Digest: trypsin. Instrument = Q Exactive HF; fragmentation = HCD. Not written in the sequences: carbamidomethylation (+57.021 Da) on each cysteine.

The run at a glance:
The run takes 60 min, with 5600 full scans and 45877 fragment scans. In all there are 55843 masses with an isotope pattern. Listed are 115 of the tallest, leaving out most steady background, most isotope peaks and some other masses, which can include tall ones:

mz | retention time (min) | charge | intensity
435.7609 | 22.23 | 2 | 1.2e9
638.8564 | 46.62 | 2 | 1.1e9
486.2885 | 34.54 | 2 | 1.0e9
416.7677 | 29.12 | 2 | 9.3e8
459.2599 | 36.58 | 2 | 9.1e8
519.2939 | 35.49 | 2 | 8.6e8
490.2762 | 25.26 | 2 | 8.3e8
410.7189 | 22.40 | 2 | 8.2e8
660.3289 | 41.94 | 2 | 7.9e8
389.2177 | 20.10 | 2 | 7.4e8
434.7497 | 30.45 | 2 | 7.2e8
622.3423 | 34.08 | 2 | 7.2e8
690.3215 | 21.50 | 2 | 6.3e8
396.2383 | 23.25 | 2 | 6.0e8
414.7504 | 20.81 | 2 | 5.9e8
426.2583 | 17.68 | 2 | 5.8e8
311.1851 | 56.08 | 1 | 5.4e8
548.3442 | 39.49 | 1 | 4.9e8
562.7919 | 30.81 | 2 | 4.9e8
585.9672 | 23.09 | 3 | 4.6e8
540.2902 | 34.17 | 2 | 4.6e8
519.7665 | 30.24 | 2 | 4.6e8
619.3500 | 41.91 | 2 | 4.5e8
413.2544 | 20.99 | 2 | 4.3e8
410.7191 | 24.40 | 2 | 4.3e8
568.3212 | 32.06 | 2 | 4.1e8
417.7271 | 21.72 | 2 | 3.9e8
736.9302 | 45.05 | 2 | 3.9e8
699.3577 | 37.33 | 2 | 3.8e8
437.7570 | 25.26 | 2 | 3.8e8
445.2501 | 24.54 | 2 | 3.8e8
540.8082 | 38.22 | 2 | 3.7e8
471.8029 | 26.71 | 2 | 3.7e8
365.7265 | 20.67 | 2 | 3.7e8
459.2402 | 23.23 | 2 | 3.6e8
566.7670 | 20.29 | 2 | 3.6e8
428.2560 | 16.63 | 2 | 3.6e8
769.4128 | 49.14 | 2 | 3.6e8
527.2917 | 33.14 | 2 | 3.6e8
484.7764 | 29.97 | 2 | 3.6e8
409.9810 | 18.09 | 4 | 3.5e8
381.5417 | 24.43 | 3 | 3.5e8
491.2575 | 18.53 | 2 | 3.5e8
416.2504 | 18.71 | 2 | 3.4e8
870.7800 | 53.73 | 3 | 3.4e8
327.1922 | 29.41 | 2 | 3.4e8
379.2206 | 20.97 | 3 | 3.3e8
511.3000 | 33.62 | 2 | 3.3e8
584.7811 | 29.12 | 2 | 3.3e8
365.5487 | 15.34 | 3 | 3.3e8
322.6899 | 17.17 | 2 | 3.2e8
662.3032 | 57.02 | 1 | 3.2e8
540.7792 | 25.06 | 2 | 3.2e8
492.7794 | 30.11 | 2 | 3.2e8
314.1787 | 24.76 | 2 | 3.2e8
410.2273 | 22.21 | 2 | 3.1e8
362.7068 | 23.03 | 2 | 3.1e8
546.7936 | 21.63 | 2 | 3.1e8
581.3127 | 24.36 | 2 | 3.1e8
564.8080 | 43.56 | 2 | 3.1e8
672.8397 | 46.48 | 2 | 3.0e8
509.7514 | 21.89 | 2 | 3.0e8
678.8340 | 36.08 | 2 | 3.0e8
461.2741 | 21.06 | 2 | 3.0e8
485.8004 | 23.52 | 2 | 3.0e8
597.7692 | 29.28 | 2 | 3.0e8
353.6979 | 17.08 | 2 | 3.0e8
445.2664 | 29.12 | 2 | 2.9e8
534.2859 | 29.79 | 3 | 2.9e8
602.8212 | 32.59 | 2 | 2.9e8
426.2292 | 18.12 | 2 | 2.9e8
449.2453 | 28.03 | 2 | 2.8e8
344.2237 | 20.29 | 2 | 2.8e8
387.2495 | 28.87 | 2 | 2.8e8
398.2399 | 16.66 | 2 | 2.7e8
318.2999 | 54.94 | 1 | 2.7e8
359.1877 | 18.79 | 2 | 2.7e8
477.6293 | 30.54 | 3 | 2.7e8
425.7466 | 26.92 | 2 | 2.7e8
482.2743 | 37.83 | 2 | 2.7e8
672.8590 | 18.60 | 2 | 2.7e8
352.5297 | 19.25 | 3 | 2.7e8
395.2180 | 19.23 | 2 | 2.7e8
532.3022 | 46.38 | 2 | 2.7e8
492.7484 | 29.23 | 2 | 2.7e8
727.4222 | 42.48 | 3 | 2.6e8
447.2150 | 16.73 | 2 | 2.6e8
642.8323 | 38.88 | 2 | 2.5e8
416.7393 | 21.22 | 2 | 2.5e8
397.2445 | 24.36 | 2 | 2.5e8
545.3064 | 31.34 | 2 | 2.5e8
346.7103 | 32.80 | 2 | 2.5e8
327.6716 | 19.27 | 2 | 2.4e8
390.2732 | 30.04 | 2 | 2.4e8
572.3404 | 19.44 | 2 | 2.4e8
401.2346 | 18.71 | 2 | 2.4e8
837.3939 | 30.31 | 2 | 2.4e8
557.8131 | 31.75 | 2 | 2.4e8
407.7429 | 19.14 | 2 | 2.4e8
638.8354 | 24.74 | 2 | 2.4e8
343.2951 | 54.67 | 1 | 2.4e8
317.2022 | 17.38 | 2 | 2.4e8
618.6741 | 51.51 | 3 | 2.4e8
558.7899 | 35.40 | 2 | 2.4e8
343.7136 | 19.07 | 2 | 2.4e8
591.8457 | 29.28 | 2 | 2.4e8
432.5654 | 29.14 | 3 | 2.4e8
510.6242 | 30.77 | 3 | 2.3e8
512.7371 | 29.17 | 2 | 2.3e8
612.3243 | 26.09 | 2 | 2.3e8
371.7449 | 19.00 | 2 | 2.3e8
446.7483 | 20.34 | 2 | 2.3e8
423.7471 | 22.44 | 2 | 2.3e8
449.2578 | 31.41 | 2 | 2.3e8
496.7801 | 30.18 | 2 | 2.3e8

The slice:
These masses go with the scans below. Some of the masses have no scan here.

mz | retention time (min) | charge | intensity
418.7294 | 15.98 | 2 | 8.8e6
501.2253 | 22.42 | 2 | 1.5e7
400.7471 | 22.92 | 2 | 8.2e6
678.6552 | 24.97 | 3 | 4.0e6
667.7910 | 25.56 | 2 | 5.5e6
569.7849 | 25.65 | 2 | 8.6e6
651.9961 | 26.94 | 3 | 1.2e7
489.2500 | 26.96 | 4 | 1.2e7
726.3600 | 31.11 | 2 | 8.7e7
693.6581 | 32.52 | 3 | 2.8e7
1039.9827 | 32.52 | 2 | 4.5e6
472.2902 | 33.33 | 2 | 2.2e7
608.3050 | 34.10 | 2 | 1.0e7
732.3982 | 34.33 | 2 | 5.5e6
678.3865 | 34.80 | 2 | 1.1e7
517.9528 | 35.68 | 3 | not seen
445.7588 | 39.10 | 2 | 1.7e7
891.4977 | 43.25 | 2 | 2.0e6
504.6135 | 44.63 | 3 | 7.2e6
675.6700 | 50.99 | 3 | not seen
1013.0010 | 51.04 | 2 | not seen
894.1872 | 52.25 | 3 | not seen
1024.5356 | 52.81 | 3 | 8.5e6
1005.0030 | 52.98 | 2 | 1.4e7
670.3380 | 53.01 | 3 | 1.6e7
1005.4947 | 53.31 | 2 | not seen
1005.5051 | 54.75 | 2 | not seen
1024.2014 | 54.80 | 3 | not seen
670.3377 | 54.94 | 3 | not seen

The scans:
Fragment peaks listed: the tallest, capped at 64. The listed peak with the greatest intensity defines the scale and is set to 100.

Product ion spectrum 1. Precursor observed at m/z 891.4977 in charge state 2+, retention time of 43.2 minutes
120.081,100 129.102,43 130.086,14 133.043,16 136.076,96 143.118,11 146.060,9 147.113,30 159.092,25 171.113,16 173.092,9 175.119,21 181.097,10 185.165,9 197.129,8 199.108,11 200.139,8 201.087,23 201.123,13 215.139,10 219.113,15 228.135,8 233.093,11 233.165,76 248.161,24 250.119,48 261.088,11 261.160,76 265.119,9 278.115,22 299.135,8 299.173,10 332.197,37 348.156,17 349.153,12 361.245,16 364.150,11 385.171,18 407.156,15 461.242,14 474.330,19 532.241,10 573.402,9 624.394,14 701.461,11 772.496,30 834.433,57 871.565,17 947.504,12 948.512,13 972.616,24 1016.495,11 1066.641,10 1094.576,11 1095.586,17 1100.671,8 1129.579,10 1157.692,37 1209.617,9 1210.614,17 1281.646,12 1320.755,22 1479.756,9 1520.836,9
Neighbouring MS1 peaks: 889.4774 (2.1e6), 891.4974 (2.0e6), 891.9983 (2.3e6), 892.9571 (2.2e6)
Leading candidate: LFAEYGQTVAQVLLTK with an M+1 precursor
Conf.: 99%
Other candidates: -
Identified fragments:
120.081 Imm-F
129.102 y1-H2O
130.086 y1-NH3
136.076 Imm-Y
143.118 VA-CO internal
147.113 y1
171.113 VA internal
173.092 AE-CO internal
197.129 LT-H2O internal
200.139 QV-CO internal
201.087 AE internal
201.123 TV internal
215.139 LT internal
219.113 FA internal
228.135 QV internal
233.165 a2
248.161 y2
261.160 b2
299.173 VAQ internal
332.197 b3
348.156 FAE internal
349.153 YGQ internal
361.245 y3
364.150 AEY internal
461.242 b4
474.330 y4
573.402 y5
701.461 y6
772.496 y7
871.565 y8
972.616 y9
1100.671 y10
1157.692 y11
1320.755 y12
1520.836 y14

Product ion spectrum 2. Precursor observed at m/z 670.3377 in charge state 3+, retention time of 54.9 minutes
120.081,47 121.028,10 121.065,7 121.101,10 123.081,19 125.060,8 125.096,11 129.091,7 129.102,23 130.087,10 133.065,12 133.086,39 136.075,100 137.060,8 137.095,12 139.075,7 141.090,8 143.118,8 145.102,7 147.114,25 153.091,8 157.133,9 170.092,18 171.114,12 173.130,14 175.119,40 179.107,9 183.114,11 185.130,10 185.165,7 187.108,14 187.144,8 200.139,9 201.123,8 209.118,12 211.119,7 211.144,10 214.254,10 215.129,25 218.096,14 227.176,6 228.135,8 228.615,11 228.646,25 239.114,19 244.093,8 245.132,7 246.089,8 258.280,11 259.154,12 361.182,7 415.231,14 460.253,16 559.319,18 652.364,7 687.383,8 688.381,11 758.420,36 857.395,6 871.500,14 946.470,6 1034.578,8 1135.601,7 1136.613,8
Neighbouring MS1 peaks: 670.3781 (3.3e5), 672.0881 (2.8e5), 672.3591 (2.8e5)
Leading candidate: NMSLDDVVTYIAQVVADR
Conf.: 99%
Other candidates: -
Identified fragments:
136.075 Imm-Y
175.119 y1
218.096 a2
246.089 b2
361.182 y3
460.253 y4
559.319 y5
687.383 y6
758.420 y7
871.500 y8
1034.578 y9
1135.601 y10
1136.613 y10 13C

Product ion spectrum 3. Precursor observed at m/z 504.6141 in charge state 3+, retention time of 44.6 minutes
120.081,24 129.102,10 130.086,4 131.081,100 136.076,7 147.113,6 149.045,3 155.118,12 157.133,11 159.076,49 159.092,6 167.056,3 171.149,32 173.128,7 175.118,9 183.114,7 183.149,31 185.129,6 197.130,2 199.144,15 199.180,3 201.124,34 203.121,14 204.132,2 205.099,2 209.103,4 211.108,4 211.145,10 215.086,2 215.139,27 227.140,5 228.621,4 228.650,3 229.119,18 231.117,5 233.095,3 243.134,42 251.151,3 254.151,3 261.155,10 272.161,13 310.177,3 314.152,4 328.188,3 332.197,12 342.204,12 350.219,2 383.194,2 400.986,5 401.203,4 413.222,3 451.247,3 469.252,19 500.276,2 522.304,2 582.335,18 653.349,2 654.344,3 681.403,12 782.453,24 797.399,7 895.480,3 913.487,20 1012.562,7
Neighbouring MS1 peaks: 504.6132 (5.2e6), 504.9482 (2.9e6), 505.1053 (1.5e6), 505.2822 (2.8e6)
Leading candidate: SALEVVMTVLHAGGK
Conf.: 99%
Other candidates: -
Identified fragments:
129.102 y1-H2O
130.086 y1-NH3
131.081 y3²⁺
147.113 y1
157.133 AL-CO internal
159.076 b2
171.149 VV-CO internal
173.128 TV-CO internal
183.114 TV-H2O internal
185.129 AL internal
199.144 VV internal
201.124 TV internal
203.121 VM-CO internal
204.132 y2
205.099 MT-CO internal
209.103 HA internal
211.108 EV-H2O internal
215.086 MT-H2O internal
215.139 LE-CO internal
229.119 EV internal
231.117 VM internal
233.095 MT internal
243.134 LE internal
251.151 LH internal
254.151 b3-H2O
261.155 y3
272.161 b3
310.177 EVV-H2O internal
328.188 EVV internal
332.197 y4
342.204 LEV internal
350.219 VLH internal
383.194 b4-H2O
401.203 b4
469.252 y5
500.276 b5
582.335 y6
681.403 y7
782.453 y8
895.480 y9-H2O
913.487 y9
1012.562 y10

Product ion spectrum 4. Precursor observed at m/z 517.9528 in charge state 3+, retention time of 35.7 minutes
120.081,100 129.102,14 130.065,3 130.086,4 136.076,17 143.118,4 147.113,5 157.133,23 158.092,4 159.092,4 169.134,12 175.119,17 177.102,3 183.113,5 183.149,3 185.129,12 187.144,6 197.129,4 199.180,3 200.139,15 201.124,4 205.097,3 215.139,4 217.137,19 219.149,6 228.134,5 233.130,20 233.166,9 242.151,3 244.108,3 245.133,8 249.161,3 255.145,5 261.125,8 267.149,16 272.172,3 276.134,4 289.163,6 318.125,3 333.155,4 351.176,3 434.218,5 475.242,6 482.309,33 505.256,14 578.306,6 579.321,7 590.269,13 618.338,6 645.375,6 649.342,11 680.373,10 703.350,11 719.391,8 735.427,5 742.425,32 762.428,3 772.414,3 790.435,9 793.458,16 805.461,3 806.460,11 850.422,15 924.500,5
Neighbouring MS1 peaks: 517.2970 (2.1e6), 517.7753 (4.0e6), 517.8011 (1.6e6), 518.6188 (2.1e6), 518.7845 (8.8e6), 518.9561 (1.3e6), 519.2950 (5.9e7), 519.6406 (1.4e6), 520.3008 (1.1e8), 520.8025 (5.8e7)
Leading candidate: HNVLNALATIAVCR
Conf.: 99%
Other candidates: -
Identified fragments:
158.092 y1-NH3
175.119 y1
318.125 y2-NH3
351.176 b3
434.218 y3
505.256 y4
578.306 b5
618.338 y5
649.342 b6
680.373 b13-H2O²⁺
719.391 y6
762.428 b7
772.414 y7-H2O

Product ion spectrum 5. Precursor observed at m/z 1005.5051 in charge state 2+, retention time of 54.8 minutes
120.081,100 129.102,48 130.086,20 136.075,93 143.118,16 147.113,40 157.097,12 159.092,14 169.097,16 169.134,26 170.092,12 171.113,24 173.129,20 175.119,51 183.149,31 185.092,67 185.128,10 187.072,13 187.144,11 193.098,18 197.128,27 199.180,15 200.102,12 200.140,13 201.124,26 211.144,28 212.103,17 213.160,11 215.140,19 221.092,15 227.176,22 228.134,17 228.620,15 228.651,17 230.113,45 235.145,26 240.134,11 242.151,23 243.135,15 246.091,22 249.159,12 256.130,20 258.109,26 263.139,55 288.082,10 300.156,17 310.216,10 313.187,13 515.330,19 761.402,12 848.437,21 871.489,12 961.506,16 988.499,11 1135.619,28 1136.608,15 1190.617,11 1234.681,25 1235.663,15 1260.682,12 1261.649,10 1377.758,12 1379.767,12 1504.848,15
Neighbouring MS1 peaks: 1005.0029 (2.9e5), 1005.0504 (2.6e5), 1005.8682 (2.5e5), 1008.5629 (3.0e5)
Leading candidate: NMSLDDVVTYIAQVVADR with an M+1 precursor
Conf.: 45%
Other candidates: -
Identified fragments:
136.075 Imm-Y
175.119 y1
246.091 b2
871.489 y8
1135.619 y10
1234.681 y11

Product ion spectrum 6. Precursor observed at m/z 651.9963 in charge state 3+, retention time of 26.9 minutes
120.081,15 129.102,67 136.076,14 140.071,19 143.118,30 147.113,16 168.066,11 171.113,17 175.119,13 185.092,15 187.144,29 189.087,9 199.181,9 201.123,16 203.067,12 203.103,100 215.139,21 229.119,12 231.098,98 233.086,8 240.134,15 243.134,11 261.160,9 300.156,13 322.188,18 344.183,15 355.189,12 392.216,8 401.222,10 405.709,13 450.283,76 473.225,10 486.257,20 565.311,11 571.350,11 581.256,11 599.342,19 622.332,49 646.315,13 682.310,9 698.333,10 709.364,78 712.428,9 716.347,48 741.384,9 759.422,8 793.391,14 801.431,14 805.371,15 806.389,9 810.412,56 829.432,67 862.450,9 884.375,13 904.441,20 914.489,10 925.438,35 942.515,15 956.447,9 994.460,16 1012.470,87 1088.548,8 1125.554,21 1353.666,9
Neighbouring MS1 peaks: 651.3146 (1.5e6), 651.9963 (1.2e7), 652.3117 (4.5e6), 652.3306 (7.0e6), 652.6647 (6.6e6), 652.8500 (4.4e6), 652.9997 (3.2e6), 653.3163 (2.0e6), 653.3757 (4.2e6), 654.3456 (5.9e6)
Leading candidate: TELEKDIISDTSGDFRK
Conf.: 99%
Other candidates: -
Identified fragments:
120.081 Imm-F
129.102 y1-H2O
147.113 y1
189.087 TS internal
201.123 IS internal
203.067 SD internal
203.103 a2
215.139 EL-CO internal
229.119 DI internal
231.098 b2
243.134 EL internal
344.183 b3
355.189 y6²⁺
405.709 y7²⁺
450.283 y3
473.225 b4
486.257 LEKD internal
565.311 y4
622.332 y5
698.333 b6-H2O
709.364 y6
716.347 b6
741.384 y13²⁺
793.391 y7-NH3
801.431 a7
810.412 y7
829.432 b7
862.450 y15²⁺
904.441 b16²⁺
925.438 y8
942.515 b8
994.460 y9-H2O
1012.470 y9
1125.554 y10
1353.666 y12

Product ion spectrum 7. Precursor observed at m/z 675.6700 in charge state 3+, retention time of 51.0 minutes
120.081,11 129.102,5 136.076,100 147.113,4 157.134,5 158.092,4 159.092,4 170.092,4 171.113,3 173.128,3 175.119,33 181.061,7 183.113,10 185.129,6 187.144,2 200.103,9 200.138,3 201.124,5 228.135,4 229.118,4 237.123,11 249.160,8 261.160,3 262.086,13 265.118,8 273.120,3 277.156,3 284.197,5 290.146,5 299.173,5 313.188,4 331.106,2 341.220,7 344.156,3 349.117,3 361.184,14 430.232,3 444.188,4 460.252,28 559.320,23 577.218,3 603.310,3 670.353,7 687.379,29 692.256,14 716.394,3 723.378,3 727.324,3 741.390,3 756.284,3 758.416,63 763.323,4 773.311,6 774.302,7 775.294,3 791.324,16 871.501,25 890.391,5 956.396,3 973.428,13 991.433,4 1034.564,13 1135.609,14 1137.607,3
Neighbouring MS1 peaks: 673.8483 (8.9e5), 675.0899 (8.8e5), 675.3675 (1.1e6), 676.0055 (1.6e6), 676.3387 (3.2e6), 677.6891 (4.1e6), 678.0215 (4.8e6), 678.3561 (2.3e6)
Against scan 2, the neutral mass is about 16.00 Da heavier. Shared peaks include scan 2's y3, y4, y5, y6, y7, y8, y9 and y10. Shifted by that mass: scan 2's b2 to 262.086.
Leading candidate: NM(+15.99)SLDDVVTYIAQVVADR
Conf.: 99%
Other candidates: -
Identified fragments:
136.076 Imm-Y
157.134 IA-CO internal
158.092 y1-NH3
171.113 VA internal
173.128 SL-CO internal
175.119 y1
183.113 SL-H2O internal
185.129 IA internal
200.103 AQ internal
200.138 QV-CO internal
201.124 SL internal
228.135 QV internal
229.118 LD internal
237.123 TY-CO internal
249.160 YI-CO internal
262.086 b2
265.118 TY internal
273.120 y2-NH3
277.156 YI internal
290.146 y2
299.173 AQV internal
313.188 IAQ internal
331.106 b3-H2O
344.156 y3-NH3
349.117 b3
361.184 y3
444.188 b4-H2O
460.252 y4
559.320 y5
670.353 y6-NH3
687.379 y6
692.256 b6
727.324 b7-CH4SO
741.390 y7-NH3
758.416 y7
773.311 b7-H2O
774.302 b7-NH3
791.324 b7
871.501 y8
890.391 b8
973.428 b9-H2O
991.433 b9
1034.564 y9
1135.609 y10

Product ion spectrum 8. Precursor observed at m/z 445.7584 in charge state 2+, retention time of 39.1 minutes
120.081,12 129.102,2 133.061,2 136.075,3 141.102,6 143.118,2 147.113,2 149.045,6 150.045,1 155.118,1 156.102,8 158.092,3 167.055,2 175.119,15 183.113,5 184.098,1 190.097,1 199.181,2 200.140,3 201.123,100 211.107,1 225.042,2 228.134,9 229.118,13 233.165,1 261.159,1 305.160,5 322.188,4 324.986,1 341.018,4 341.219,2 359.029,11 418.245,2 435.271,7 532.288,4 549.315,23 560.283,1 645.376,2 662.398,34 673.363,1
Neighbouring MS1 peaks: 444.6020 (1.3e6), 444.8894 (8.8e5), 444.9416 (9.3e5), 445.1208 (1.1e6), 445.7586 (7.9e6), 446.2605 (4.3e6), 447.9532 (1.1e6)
Leading candidate: DIINLFR
Conf.: 90%
Other candidates: -
Identified fragments:
120.081 Imm-F
158.092 y1-NH3
175.119 y1
200.140 IN-CO internal
201.123 a2
211.107 b2-H2O
228.134 IN internal
229.118 b2
233.165 LF-CO internal
261.159 LF internal
305.160 y2-NH3
322.188 y2
341.219 IIN internal
418.245 y3-NH3
435.271 y3
532.288 y4-NH3
549.315 y4
645.376 y5-NH3
662.398 y5

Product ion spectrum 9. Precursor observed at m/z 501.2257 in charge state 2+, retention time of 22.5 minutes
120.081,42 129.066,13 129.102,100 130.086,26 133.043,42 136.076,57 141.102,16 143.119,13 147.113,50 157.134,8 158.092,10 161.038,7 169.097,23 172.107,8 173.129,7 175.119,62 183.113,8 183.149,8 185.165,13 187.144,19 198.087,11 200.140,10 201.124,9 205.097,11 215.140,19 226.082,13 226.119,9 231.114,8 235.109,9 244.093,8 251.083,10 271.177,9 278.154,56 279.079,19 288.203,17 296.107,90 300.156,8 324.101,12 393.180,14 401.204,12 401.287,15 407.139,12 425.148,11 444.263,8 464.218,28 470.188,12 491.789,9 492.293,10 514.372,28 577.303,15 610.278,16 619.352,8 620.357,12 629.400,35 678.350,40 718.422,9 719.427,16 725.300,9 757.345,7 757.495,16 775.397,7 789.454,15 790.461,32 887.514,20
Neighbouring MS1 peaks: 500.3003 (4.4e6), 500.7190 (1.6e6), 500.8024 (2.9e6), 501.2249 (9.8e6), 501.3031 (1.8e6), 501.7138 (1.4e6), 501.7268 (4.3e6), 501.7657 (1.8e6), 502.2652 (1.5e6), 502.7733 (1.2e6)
Leading candidate: CYTIADMK
Conf.: 99%
Other candidates: -
Identified fragments:
129.102 y1-H2O
130.086 y1-NH3
133.043 a1
136.076 Imm-Y
147.113 y1
278.154 y2
296.107 a2
300.156 IAD internal
324.101 b2
393.180 y3
401.204 TIAD internal
407.139 b3-H2O
425.148 b3
464.218 y4
577.303 y5
678.350 y6

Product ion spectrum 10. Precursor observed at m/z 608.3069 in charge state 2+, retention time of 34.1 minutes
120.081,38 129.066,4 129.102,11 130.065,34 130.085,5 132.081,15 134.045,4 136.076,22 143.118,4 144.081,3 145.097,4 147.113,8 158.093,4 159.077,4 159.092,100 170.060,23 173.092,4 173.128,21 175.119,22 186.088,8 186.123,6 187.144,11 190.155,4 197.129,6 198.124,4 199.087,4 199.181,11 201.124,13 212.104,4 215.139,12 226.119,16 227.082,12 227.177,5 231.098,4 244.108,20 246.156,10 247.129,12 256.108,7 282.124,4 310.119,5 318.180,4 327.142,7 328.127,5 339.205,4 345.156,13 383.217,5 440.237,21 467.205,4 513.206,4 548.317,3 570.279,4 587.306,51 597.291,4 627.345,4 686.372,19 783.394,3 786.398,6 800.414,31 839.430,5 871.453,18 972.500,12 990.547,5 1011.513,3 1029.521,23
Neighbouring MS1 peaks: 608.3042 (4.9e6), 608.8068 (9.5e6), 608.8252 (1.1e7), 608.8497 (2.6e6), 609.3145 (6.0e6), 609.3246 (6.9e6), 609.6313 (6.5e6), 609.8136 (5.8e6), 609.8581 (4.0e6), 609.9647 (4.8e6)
Leading candidate: WGTANVFGHAR
Conf.: 99%
Other candidates: -
Identified fragments:
120.081 Imm-F
145.097 TA-CO internal
158.093 y1-NH3
159.077 GT internal
159.092 Imm-W
173.092 TA internal
175.119 y1
186.088 AN internal
244.108 b2
246.156 y2
327.142 b3-H2O
345.156 b3
383.217 y3
440.237 y4
513.206 b5-NH3
570.279 y5-NH3
587.306 y5
686.372 y6
783.394 y7-NH3
800.414 y7
871.453 y8
972.500 y9
1011.513 y10-H2O
1029.521 y10

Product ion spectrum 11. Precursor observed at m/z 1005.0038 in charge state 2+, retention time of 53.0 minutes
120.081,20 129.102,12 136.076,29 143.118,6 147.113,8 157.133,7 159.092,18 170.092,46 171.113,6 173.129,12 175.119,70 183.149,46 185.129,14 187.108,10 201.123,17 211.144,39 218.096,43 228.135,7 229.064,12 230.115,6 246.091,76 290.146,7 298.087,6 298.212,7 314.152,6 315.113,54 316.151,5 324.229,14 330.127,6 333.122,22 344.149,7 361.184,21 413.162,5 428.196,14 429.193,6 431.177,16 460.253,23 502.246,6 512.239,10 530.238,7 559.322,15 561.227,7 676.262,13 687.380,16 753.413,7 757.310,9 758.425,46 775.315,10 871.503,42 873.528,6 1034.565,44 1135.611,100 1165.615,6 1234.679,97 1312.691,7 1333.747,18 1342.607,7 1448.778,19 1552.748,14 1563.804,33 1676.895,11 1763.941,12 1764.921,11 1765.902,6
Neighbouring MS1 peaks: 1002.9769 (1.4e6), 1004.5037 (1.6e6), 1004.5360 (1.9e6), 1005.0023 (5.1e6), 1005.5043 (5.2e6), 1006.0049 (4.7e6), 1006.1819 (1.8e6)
The same neutral mass as scan 2, in a different charge state, but 2 min earlier. Recurring here: that scan's y3, y4, y5, y6, y7, y8, y9 and y10.
Leading candidate: NMSLDDVVTYIAQVVADR
Conf.: 99%
Other candidates: -
Identified fragments:
136.076 Imm-Y
143.118 VA-CO internal
157.133 IA-CO internal
171.113 VA internal
173.129 SL-CO internal
175.119 y1
185.129 IA internal
201.123 SL internal
218.096 a2
228.135 QV internal
229.064 b2-NH3
246.091 b2
290.146 y2
315.113 b3-H2O
316.151 SLD internal
333.122 b3
344.149 LDD internal
361.184 y3
428.196 b4-H2O
431.177 SLDD internal
460.253 y4
559.322 y5
676.262 b6
687.380 y6
758.425 y7
871.503 y8
1034.565 y9
1135.611 y10
1234.679 y11
1333.747 y12
1448.778 y13
1563.804 y14
1676.895 y15
1763.941 y16

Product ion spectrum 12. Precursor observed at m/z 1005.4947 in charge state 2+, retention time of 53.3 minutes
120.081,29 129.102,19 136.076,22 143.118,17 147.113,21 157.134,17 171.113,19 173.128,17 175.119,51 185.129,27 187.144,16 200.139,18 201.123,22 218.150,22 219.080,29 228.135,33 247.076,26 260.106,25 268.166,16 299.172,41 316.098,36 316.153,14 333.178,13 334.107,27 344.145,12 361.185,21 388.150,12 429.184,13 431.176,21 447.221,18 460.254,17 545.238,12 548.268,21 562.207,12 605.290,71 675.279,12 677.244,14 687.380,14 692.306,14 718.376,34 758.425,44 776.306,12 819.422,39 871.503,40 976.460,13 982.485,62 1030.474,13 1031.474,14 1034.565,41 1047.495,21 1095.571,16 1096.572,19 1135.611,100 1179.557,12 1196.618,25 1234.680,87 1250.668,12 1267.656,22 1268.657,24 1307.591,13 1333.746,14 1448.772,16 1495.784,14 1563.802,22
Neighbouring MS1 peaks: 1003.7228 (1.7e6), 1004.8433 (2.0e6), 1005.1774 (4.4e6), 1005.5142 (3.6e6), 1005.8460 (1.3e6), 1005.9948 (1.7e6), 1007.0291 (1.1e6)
Compared with scan 11, the neutral mass is about 0.98 Da heavier. The peaks in common include that scan's y7, y8, y9, y10, y11, y12, y13 and y14. Shifted by that mass: scan 11's b2 to 247.076, b3 to 334.107, b6 to 677.244.
Leading candidate: N(+0.98)MSLDDVVTYIAQVVADR
Conf.: 99%
Other candidates: -
Identified fragments:
136.076 Imm-Y
143.118 VA-CO internal
157.134 IA-CO internal
171.113 VA internal
173.128 SL-CO internal
175.119 y1
185.129 IA internal
200.139 QV-CO internal
201.123 SL internal
219.080 a2
228.135 QV internal
247.076 b2
299.172 AQV internal
316.098 b3-H2O
316.153 SLD internal
334.107 b3
344.145 LDD internal
361.185 y3
429.184 b4-H2O
431.176 SLDD internal
460.254 y4
677.244 b6
687.380 y6
758.425 y7
776.306 b7
871.503 y8
1034.565 y9
1135.611 y10
1234.680 y11
1333.746 y12
1448.772 y13
1563.802 y14

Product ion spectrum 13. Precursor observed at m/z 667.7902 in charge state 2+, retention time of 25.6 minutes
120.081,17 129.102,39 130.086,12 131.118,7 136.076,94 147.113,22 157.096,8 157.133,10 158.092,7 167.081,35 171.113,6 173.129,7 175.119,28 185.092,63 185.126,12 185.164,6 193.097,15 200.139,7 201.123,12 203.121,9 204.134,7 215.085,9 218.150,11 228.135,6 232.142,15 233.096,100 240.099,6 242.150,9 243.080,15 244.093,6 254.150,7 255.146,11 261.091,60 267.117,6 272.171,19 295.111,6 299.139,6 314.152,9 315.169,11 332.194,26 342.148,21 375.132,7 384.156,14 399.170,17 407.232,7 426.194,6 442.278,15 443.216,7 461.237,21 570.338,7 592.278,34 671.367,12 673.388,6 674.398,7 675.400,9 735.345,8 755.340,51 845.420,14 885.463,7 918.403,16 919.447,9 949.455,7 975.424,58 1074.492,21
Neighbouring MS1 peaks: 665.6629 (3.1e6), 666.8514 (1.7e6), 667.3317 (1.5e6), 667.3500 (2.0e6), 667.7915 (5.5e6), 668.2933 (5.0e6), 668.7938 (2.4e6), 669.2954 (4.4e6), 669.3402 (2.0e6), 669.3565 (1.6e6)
Leading candidate: EMVGYYMENAK
Conf.: 99%
Other candidates: -
Identified fragments:
129.102 y1-H2O
130.086 y1-NH3
136.076 Imm-Y
147.113 y1
157.096 VG internal
200.139 y2-H2O
201.123 y2-NH3
218.150 y2
233.096 a2
243.080 b2-H2O
244.093 EN internal
261.091 b2
267.117 YM-CO internal
295.111 YM internal
315.169 y3-NH3
332.194 y3
342.148 b3-H2O
375.132 MEN internal
384.156 GYY internal
399.170 b4-H2O
461.237 y4
592.278 y5
755.340 y6
918.403 y7
975.424 y8
1074.492 y9

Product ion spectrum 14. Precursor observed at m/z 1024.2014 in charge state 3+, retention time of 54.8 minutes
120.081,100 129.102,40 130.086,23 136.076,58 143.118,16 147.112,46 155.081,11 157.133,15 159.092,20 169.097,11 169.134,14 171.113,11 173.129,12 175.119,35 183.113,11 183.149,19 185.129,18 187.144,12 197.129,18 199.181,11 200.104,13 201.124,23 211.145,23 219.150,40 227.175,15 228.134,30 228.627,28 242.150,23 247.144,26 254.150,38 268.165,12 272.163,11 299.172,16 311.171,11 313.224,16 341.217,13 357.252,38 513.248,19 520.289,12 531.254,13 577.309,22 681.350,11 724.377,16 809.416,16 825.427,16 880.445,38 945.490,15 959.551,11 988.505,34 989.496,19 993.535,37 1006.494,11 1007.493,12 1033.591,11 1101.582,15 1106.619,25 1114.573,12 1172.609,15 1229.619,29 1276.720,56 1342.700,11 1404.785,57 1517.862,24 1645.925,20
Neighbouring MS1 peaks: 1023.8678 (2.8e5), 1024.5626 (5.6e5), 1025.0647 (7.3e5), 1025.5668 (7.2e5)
Leading candidate: QASLTVSGQLEGELAATALGAIYTFGPTFR with an M+1 precursor
Conf.: 90%
Other candidates: -
Identified fragments:
120.081 Imm-F
136.076 Imm-Y
175.119 y1
200.104 b2
242.150 ALG internal
299.172 GQL internal
520.289 y4
577.309 y5
724.377 y6
825.427 y7
1101.582 y9
1114.573 b11
1172.609 y10
1229.619 y11
1342.700 y12

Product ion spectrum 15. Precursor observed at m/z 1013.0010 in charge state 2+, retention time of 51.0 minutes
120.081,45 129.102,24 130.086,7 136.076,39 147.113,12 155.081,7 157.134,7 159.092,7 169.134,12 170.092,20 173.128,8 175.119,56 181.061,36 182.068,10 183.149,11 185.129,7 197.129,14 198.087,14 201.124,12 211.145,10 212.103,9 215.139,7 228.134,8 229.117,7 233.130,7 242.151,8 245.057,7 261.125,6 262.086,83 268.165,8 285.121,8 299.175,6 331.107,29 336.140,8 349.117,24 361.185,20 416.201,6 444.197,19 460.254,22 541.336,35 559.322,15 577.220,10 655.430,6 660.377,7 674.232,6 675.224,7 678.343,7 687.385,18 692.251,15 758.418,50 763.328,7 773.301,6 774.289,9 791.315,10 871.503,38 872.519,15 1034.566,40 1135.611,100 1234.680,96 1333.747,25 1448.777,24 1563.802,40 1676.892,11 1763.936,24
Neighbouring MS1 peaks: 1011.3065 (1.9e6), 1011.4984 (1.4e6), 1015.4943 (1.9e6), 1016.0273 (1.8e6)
Same neutral mass as scan 7, in a different charge state and at about the same time. The peaks in common include scan 7's y3, y4, y5, y6, y7, y8, y9 and y10.
Leading candidate: NM(+15.99)SLDDVVTYIAQVVADR
Conf.: 99%
Other candidates: -
Identified fragments:
136.076 Imm-Y
157.134 IA-CO internal
173.128 SL-CO internal
175.119 y1
185.129 IA internal
198.087 b2-CH4SO
201.124 SL internal
228.134 QV internal
229.117 LD internal
245.057 b2-NH3
262.086 b2
285.121 b3-CH4SO
331.107 b3-H2O
349.117 b3
361.185 y3
444.197 b4-H2O
460.254 y4
559.322 y5
675.224 b6-NH3
687.385 y6
692.251 b6
758.418 y7
774.289 b7-NH3
871.503 y8
1034.566 y9
1135.611 y10
1234.680 y11
1333.747 y12
1448.777 y13
1563.802 y14
1676.892 y15
1763.936 y16

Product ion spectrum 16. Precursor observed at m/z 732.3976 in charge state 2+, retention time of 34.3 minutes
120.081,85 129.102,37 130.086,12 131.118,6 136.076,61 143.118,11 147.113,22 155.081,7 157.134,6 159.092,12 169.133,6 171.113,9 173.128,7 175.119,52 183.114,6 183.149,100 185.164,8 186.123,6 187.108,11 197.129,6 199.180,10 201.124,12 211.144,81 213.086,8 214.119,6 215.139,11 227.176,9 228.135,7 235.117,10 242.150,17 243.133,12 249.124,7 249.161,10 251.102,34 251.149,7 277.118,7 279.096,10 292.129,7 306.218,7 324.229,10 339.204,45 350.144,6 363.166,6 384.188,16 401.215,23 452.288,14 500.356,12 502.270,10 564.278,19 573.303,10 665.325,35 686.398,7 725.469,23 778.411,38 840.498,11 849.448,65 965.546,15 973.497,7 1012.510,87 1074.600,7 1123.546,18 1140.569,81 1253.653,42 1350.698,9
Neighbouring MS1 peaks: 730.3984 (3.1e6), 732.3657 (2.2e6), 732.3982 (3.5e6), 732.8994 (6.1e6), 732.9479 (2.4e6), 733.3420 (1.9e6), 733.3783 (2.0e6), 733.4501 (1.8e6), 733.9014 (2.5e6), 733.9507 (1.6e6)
Leading candidate: LPIQYALTYPER
Conf.: 99%
Other candidates: -
Identified fragments:
136.076 Imm-Y
175.119 y1
183.149 a2
197.129 LT-H2O internal
211.144 b2
215.139 LT internal
242.150 IQ internal
292.129 QY internal
306.218 b3-H2O
324.229 b3
339.204 PIQ internal
363.166 QYA internal
384.188 y3-NH3
401.215 y3
452.288 b4
502.270 PIQY internal
564.278 y4
573.303 PIQYA internal
665.325 y5
778.411 y6
849.448 y7
1012.510 y8
1123.546 y9-NH3
1140.569 y9
1253.653 y10
1350.698 y11

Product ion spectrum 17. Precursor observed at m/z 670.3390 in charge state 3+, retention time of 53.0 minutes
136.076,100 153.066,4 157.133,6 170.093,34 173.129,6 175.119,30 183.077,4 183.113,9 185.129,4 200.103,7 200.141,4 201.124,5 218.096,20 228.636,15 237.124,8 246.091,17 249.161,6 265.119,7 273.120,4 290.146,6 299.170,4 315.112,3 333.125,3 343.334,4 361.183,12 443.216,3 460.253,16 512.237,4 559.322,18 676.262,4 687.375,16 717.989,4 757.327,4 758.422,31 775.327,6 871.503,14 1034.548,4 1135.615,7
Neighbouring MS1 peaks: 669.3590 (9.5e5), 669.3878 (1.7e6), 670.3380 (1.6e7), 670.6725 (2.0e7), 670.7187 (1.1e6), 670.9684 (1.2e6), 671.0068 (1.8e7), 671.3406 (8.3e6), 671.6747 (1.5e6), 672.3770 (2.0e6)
The same neutral mass as scan 11, at another charge and at about the same time. Shared peaks include scan 11's y2, y3, y4, y5, y6, y7, y8 and y10.
Leading candidate: NMSLDDVVTYIAQVVADR
Conf.: 99%
Other candidates: -
Identified fragments:
136.076 Imm-Y
157.133 IA-CO internal
173.129 SL-CO internal
175.119 y1
183.113 SL-H2O internal
185.129 IA internal
200.103 AQ internal
201.124 SL internal
218.096 a2
237.124 TY-CO internal
246.091 b2
265.119 TY internal
273.120 y2-NH3
290.146 y2
299.170 AQV internal
315.112 b3-H2O
333.125 b3
361.183 y3
443.216 LDDV internal
460.253 y4
559.322 y5
676.262 b6
687.375 y6
757.327 b7-H2O
758.422 y7
775.327 b7
871.503 y8
1135.615 y10

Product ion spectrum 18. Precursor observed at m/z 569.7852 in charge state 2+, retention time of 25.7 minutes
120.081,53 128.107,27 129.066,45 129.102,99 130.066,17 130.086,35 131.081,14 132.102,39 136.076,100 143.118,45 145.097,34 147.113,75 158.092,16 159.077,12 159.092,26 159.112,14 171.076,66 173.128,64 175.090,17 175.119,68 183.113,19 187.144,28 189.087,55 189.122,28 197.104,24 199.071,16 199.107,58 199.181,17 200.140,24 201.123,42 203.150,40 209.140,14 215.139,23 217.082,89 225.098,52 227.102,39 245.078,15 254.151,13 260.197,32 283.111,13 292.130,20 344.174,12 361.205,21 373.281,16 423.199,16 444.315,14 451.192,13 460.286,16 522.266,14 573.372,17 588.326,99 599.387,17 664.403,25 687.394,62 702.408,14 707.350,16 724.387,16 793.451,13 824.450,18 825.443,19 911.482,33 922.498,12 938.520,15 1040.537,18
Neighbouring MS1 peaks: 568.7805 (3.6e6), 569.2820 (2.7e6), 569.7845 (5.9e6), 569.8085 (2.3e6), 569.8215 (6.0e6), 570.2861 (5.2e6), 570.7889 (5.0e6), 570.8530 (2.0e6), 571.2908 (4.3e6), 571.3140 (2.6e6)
Leading candidate: no peptide assigned

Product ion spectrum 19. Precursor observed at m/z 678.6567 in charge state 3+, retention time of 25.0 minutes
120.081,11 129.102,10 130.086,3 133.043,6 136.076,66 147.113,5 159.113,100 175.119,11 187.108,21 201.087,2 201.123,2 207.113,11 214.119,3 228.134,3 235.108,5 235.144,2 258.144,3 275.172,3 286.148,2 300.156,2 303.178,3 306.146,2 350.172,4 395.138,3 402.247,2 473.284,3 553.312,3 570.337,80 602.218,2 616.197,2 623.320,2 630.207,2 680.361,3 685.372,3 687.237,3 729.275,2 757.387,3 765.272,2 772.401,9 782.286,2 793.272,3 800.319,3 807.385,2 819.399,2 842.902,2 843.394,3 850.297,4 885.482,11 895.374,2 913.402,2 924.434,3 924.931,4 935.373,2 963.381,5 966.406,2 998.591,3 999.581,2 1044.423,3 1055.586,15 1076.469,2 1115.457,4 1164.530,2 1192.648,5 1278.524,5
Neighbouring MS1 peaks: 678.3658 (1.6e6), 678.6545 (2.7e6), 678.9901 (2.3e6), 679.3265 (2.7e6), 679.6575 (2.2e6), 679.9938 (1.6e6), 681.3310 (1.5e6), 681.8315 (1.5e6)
Leading candidate: SVYACCTHGILSDPAVQR
Conf.: 99%
Other candidates: -
Identified fragments:
133.043 Imm-C(cam)
136.076 Imm-Y
159.113 a2
175.119 y1
187.108 b2
201.123 LS internal
207.113 YA-CO internal
228.134 VQ internal
235.108 YA internal
286.148 y2-NH3
303.178 y2
350.172 b3
395.138 YAC internal
402.247 y3
473.284 y4
553.312 y5-NH3
570.337 y5
685.372 y6
772.401 y7
807.385 y14²⁺
842.902 y15²⁺
885.482 y8
924.434 y16²⁺
924.931 y16²⁺ 13C
1055.586 y10
1192.648 y11

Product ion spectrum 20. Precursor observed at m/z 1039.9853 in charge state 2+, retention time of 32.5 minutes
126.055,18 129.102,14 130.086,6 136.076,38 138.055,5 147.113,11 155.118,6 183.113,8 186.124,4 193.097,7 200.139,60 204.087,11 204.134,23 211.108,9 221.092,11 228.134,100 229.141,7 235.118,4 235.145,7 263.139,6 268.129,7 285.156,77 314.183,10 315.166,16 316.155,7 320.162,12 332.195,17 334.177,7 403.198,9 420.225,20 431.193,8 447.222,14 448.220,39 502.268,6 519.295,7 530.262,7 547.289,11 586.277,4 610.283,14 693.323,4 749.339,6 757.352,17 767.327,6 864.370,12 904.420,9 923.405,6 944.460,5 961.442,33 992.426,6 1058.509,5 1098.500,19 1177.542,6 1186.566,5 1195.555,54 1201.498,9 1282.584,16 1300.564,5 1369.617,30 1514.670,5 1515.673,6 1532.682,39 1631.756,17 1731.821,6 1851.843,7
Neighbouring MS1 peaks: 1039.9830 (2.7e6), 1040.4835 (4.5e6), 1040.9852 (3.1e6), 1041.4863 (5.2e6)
Leading candidate: NLGYVYSSPHGFFYDQGK
Conf.: 99%
Other candidates: -
Identified fragments:
129.102 y1-H2O
130.086 y1-NH3
136.076 Imm-Y
147.113 y1
186.124 y2-H2O
193.097 GY-CO internal
200.139 a2
204.134 y2
211.108 b2-NH3
221.092 GY internal
228.134 b2
235.118 PH internal
235.145 YV-CO internal
263.139 YV internal
268.129 b3-NH3
285.156 b3
314.183 y3-H2O
315.166 y3-NH3
320.162 GYV internal
332.195 y3
334.177 LGY internal
420.225 a4
431.193 b4-NH3
447.222 y4
448.220 b4
519.295 a5
530.262 b5-NH3
547.289 b5
586.277 PHGFF internal
610.283 y5
693.323 b6-NH3
749.339 PHGFFY internal
757.352 y6
904.420 y7
961.442 y8
1098.500 y9
1177.542 y10-H2O
1195.555 y10
1282.584 y11
1369.617 y12
1514.670 y13-H2O
1515.673 y13-H2O 13C
1532.682 y13
1631.756 y14
1851.843 y16

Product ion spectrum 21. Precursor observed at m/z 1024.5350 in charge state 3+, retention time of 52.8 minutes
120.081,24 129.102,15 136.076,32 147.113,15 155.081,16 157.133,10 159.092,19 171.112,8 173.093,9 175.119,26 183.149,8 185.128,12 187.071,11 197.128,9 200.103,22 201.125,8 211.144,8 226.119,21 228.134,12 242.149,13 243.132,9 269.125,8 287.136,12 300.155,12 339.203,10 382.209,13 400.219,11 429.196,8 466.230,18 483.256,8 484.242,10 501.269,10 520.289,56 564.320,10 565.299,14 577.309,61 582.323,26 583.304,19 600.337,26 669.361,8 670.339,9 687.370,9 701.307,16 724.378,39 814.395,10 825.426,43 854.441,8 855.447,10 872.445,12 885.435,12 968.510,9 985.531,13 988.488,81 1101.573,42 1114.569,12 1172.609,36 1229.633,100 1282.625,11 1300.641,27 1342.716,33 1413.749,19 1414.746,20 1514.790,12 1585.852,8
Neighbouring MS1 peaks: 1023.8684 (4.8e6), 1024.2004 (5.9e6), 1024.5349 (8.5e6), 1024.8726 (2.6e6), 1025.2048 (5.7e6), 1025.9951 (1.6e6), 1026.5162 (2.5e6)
Leading candidate: QASLTVSGQLEGELAATALGAIYTFGPTFR with an M+2 precursor
Conf.: 99%
Other candidates: -
Identified fragments:
120.081 Imm-F
136.076 Imm-Y
155.081 GP internal
157.133 LA-CO internal
171.112 LG internal
173.093 AT internal
175.119 y1
185.128 LA internal
187.071 EG internal
200.103 b2
201.125 SL internal
242.149 QL internal
243.132 LE internal
269.125 b3-H2O
287.136 b3
300.155 LEG internal
382.209 b4-H2O
400.219 b4
429.196 LEGE internal
483.256 b5-H2O
484.242 b5-NH3
501.269 b5
520.289 y4
577.309 y5
582.323 b6-H2O
583.304 b6-NH3
600.337 b6
669.361 b7-H2O
670.339 b7-NH3
687.370 b7
724.378 y6
825.426 y7
854.441 b9-H2O
855.447 b9-H2O 13C
872.445 b9
968.510 b10-NH3
985.531 b10
988.488 y8
1101.573 y9
1114.569 b11
1172.609 y10
1229.633 y11
1282.625 b13-H2O
1300.641 b13
1342.716 y12
1514.790 y14
1585.852 y15

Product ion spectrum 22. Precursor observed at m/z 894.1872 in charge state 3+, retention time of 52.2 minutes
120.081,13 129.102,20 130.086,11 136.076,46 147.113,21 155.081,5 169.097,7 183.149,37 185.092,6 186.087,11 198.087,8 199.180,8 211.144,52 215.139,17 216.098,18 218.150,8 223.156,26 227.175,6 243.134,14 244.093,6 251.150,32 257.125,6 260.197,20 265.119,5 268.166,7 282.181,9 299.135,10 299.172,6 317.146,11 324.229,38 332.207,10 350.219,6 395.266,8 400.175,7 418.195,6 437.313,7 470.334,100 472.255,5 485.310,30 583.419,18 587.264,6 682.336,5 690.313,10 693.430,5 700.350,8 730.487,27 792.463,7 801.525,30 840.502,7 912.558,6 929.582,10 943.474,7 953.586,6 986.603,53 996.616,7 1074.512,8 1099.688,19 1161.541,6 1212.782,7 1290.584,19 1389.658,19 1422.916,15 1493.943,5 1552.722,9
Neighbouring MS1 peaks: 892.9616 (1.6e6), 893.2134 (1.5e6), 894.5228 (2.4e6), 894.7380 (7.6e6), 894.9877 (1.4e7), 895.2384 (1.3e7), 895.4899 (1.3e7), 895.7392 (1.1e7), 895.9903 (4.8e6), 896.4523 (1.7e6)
Leading candidate: HLVESLLIGLLSDGHVLLEGVPGLAK with an M+1 precursor
Conf.: 80%
Other candidates: -
Identified fragments:
129.102 y1-H2O
130.086 y1-NH3
147.113 y1
218.150 y2
223.156 a2
251.150 b2
332.207 b3-H2O
350.219 b3
485.310 y5
792.463 b7
996.616 y10

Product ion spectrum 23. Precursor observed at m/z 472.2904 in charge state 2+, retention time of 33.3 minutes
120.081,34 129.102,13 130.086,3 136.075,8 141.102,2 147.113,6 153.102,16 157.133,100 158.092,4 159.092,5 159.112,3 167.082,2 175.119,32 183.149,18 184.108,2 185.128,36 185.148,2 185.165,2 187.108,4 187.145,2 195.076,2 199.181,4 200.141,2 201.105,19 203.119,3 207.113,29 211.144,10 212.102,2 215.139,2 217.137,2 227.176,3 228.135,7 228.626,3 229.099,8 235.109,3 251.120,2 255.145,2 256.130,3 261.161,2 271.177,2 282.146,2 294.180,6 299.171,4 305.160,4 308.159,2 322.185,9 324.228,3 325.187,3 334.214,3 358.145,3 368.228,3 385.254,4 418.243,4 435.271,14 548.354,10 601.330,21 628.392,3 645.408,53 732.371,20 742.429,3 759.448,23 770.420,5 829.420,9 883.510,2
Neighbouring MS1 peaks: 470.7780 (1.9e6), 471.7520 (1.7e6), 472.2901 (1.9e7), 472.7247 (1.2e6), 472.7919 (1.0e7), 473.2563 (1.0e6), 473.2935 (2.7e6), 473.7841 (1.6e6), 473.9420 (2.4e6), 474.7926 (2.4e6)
Leading candidate: ALNPILFR
Conf.: 99%
Other candidates: -
Identified fragments:
120.081 Imm-F
157.133 a2
158.092 y1-NH3
175.119 y1
183.149 PI-CO internal
184.108 NP-CO internal
185.128 b2
199.181 IL-CO internal
200.141 LN-CO internal
211.144 PI internal
212.102 NP internal
227.176 IL internal
228.135 LN internal
261.161 LF internal
271.177 a3
282.146 b3-NH3
299.171 b3
305.160 y2-NH3
322.185 y2
324.228 PIL internal
325.187 LNP internal
418.243 y3-NH3
435.271 y3
548.354 y4
645.408 y5
742.429 y6-NH3
759.448 y6

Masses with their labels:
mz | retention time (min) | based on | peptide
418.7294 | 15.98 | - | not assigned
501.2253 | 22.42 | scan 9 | CYTIADMK
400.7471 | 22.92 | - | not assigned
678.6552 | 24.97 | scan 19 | SVYACCTHGILSDPAVQR
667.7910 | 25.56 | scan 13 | EMVGYYMENAK
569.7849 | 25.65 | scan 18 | not assigned
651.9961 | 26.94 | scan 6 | TELEKDIISDTSGDFRK
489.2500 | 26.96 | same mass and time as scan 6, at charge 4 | TELEKDIISDTSGDFRK
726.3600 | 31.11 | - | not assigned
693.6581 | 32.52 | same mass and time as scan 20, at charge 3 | NLGYVYSSPHGFFYDQGK
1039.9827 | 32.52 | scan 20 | NLGYVYSSPHGFFYDQGK
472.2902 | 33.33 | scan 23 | ALNPILFR
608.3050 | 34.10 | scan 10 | WGTANVFGHAR
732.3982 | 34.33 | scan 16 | LPIQYALTYPER
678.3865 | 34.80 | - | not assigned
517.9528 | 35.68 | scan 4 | HNVLNALATIAVCR
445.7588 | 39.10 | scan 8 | DIINLFR
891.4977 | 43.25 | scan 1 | LFAEYGQTVAQVLLTK with an M+1 precursor
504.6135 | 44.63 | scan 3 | SALEVVMTVLHAGGK
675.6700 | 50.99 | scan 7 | NM(+15.99)SLDDVVTYIAQVVADR
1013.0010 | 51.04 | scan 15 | NM(+15.99)SLDDVVTYIAQVVADR
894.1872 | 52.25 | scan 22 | HLVESLLIGLLSDGHVLLEGVPGLAK with an M+1 precursor (uncertain)
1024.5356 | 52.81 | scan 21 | QASLTVSGQLEGELAATALGAIYTFGPTFR with an M+2 precursor
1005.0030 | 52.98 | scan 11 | NMSLDDVVTYIAQVVADR
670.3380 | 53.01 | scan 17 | NMSLDDVVTYIAQVVADR
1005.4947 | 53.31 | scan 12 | N(+0.98)MSLDDVVTYIAQVVADR
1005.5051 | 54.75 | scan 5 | NMSLDDVVTYIAQVVADR with an M+1 precursor (only a guess)
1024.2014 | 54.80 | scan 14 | QASLTVSGQLEGELAATALGAIYTFGPTFR with an M+1 precursor
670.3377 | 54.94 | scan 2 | NMSLDDVVTYIAQVVADR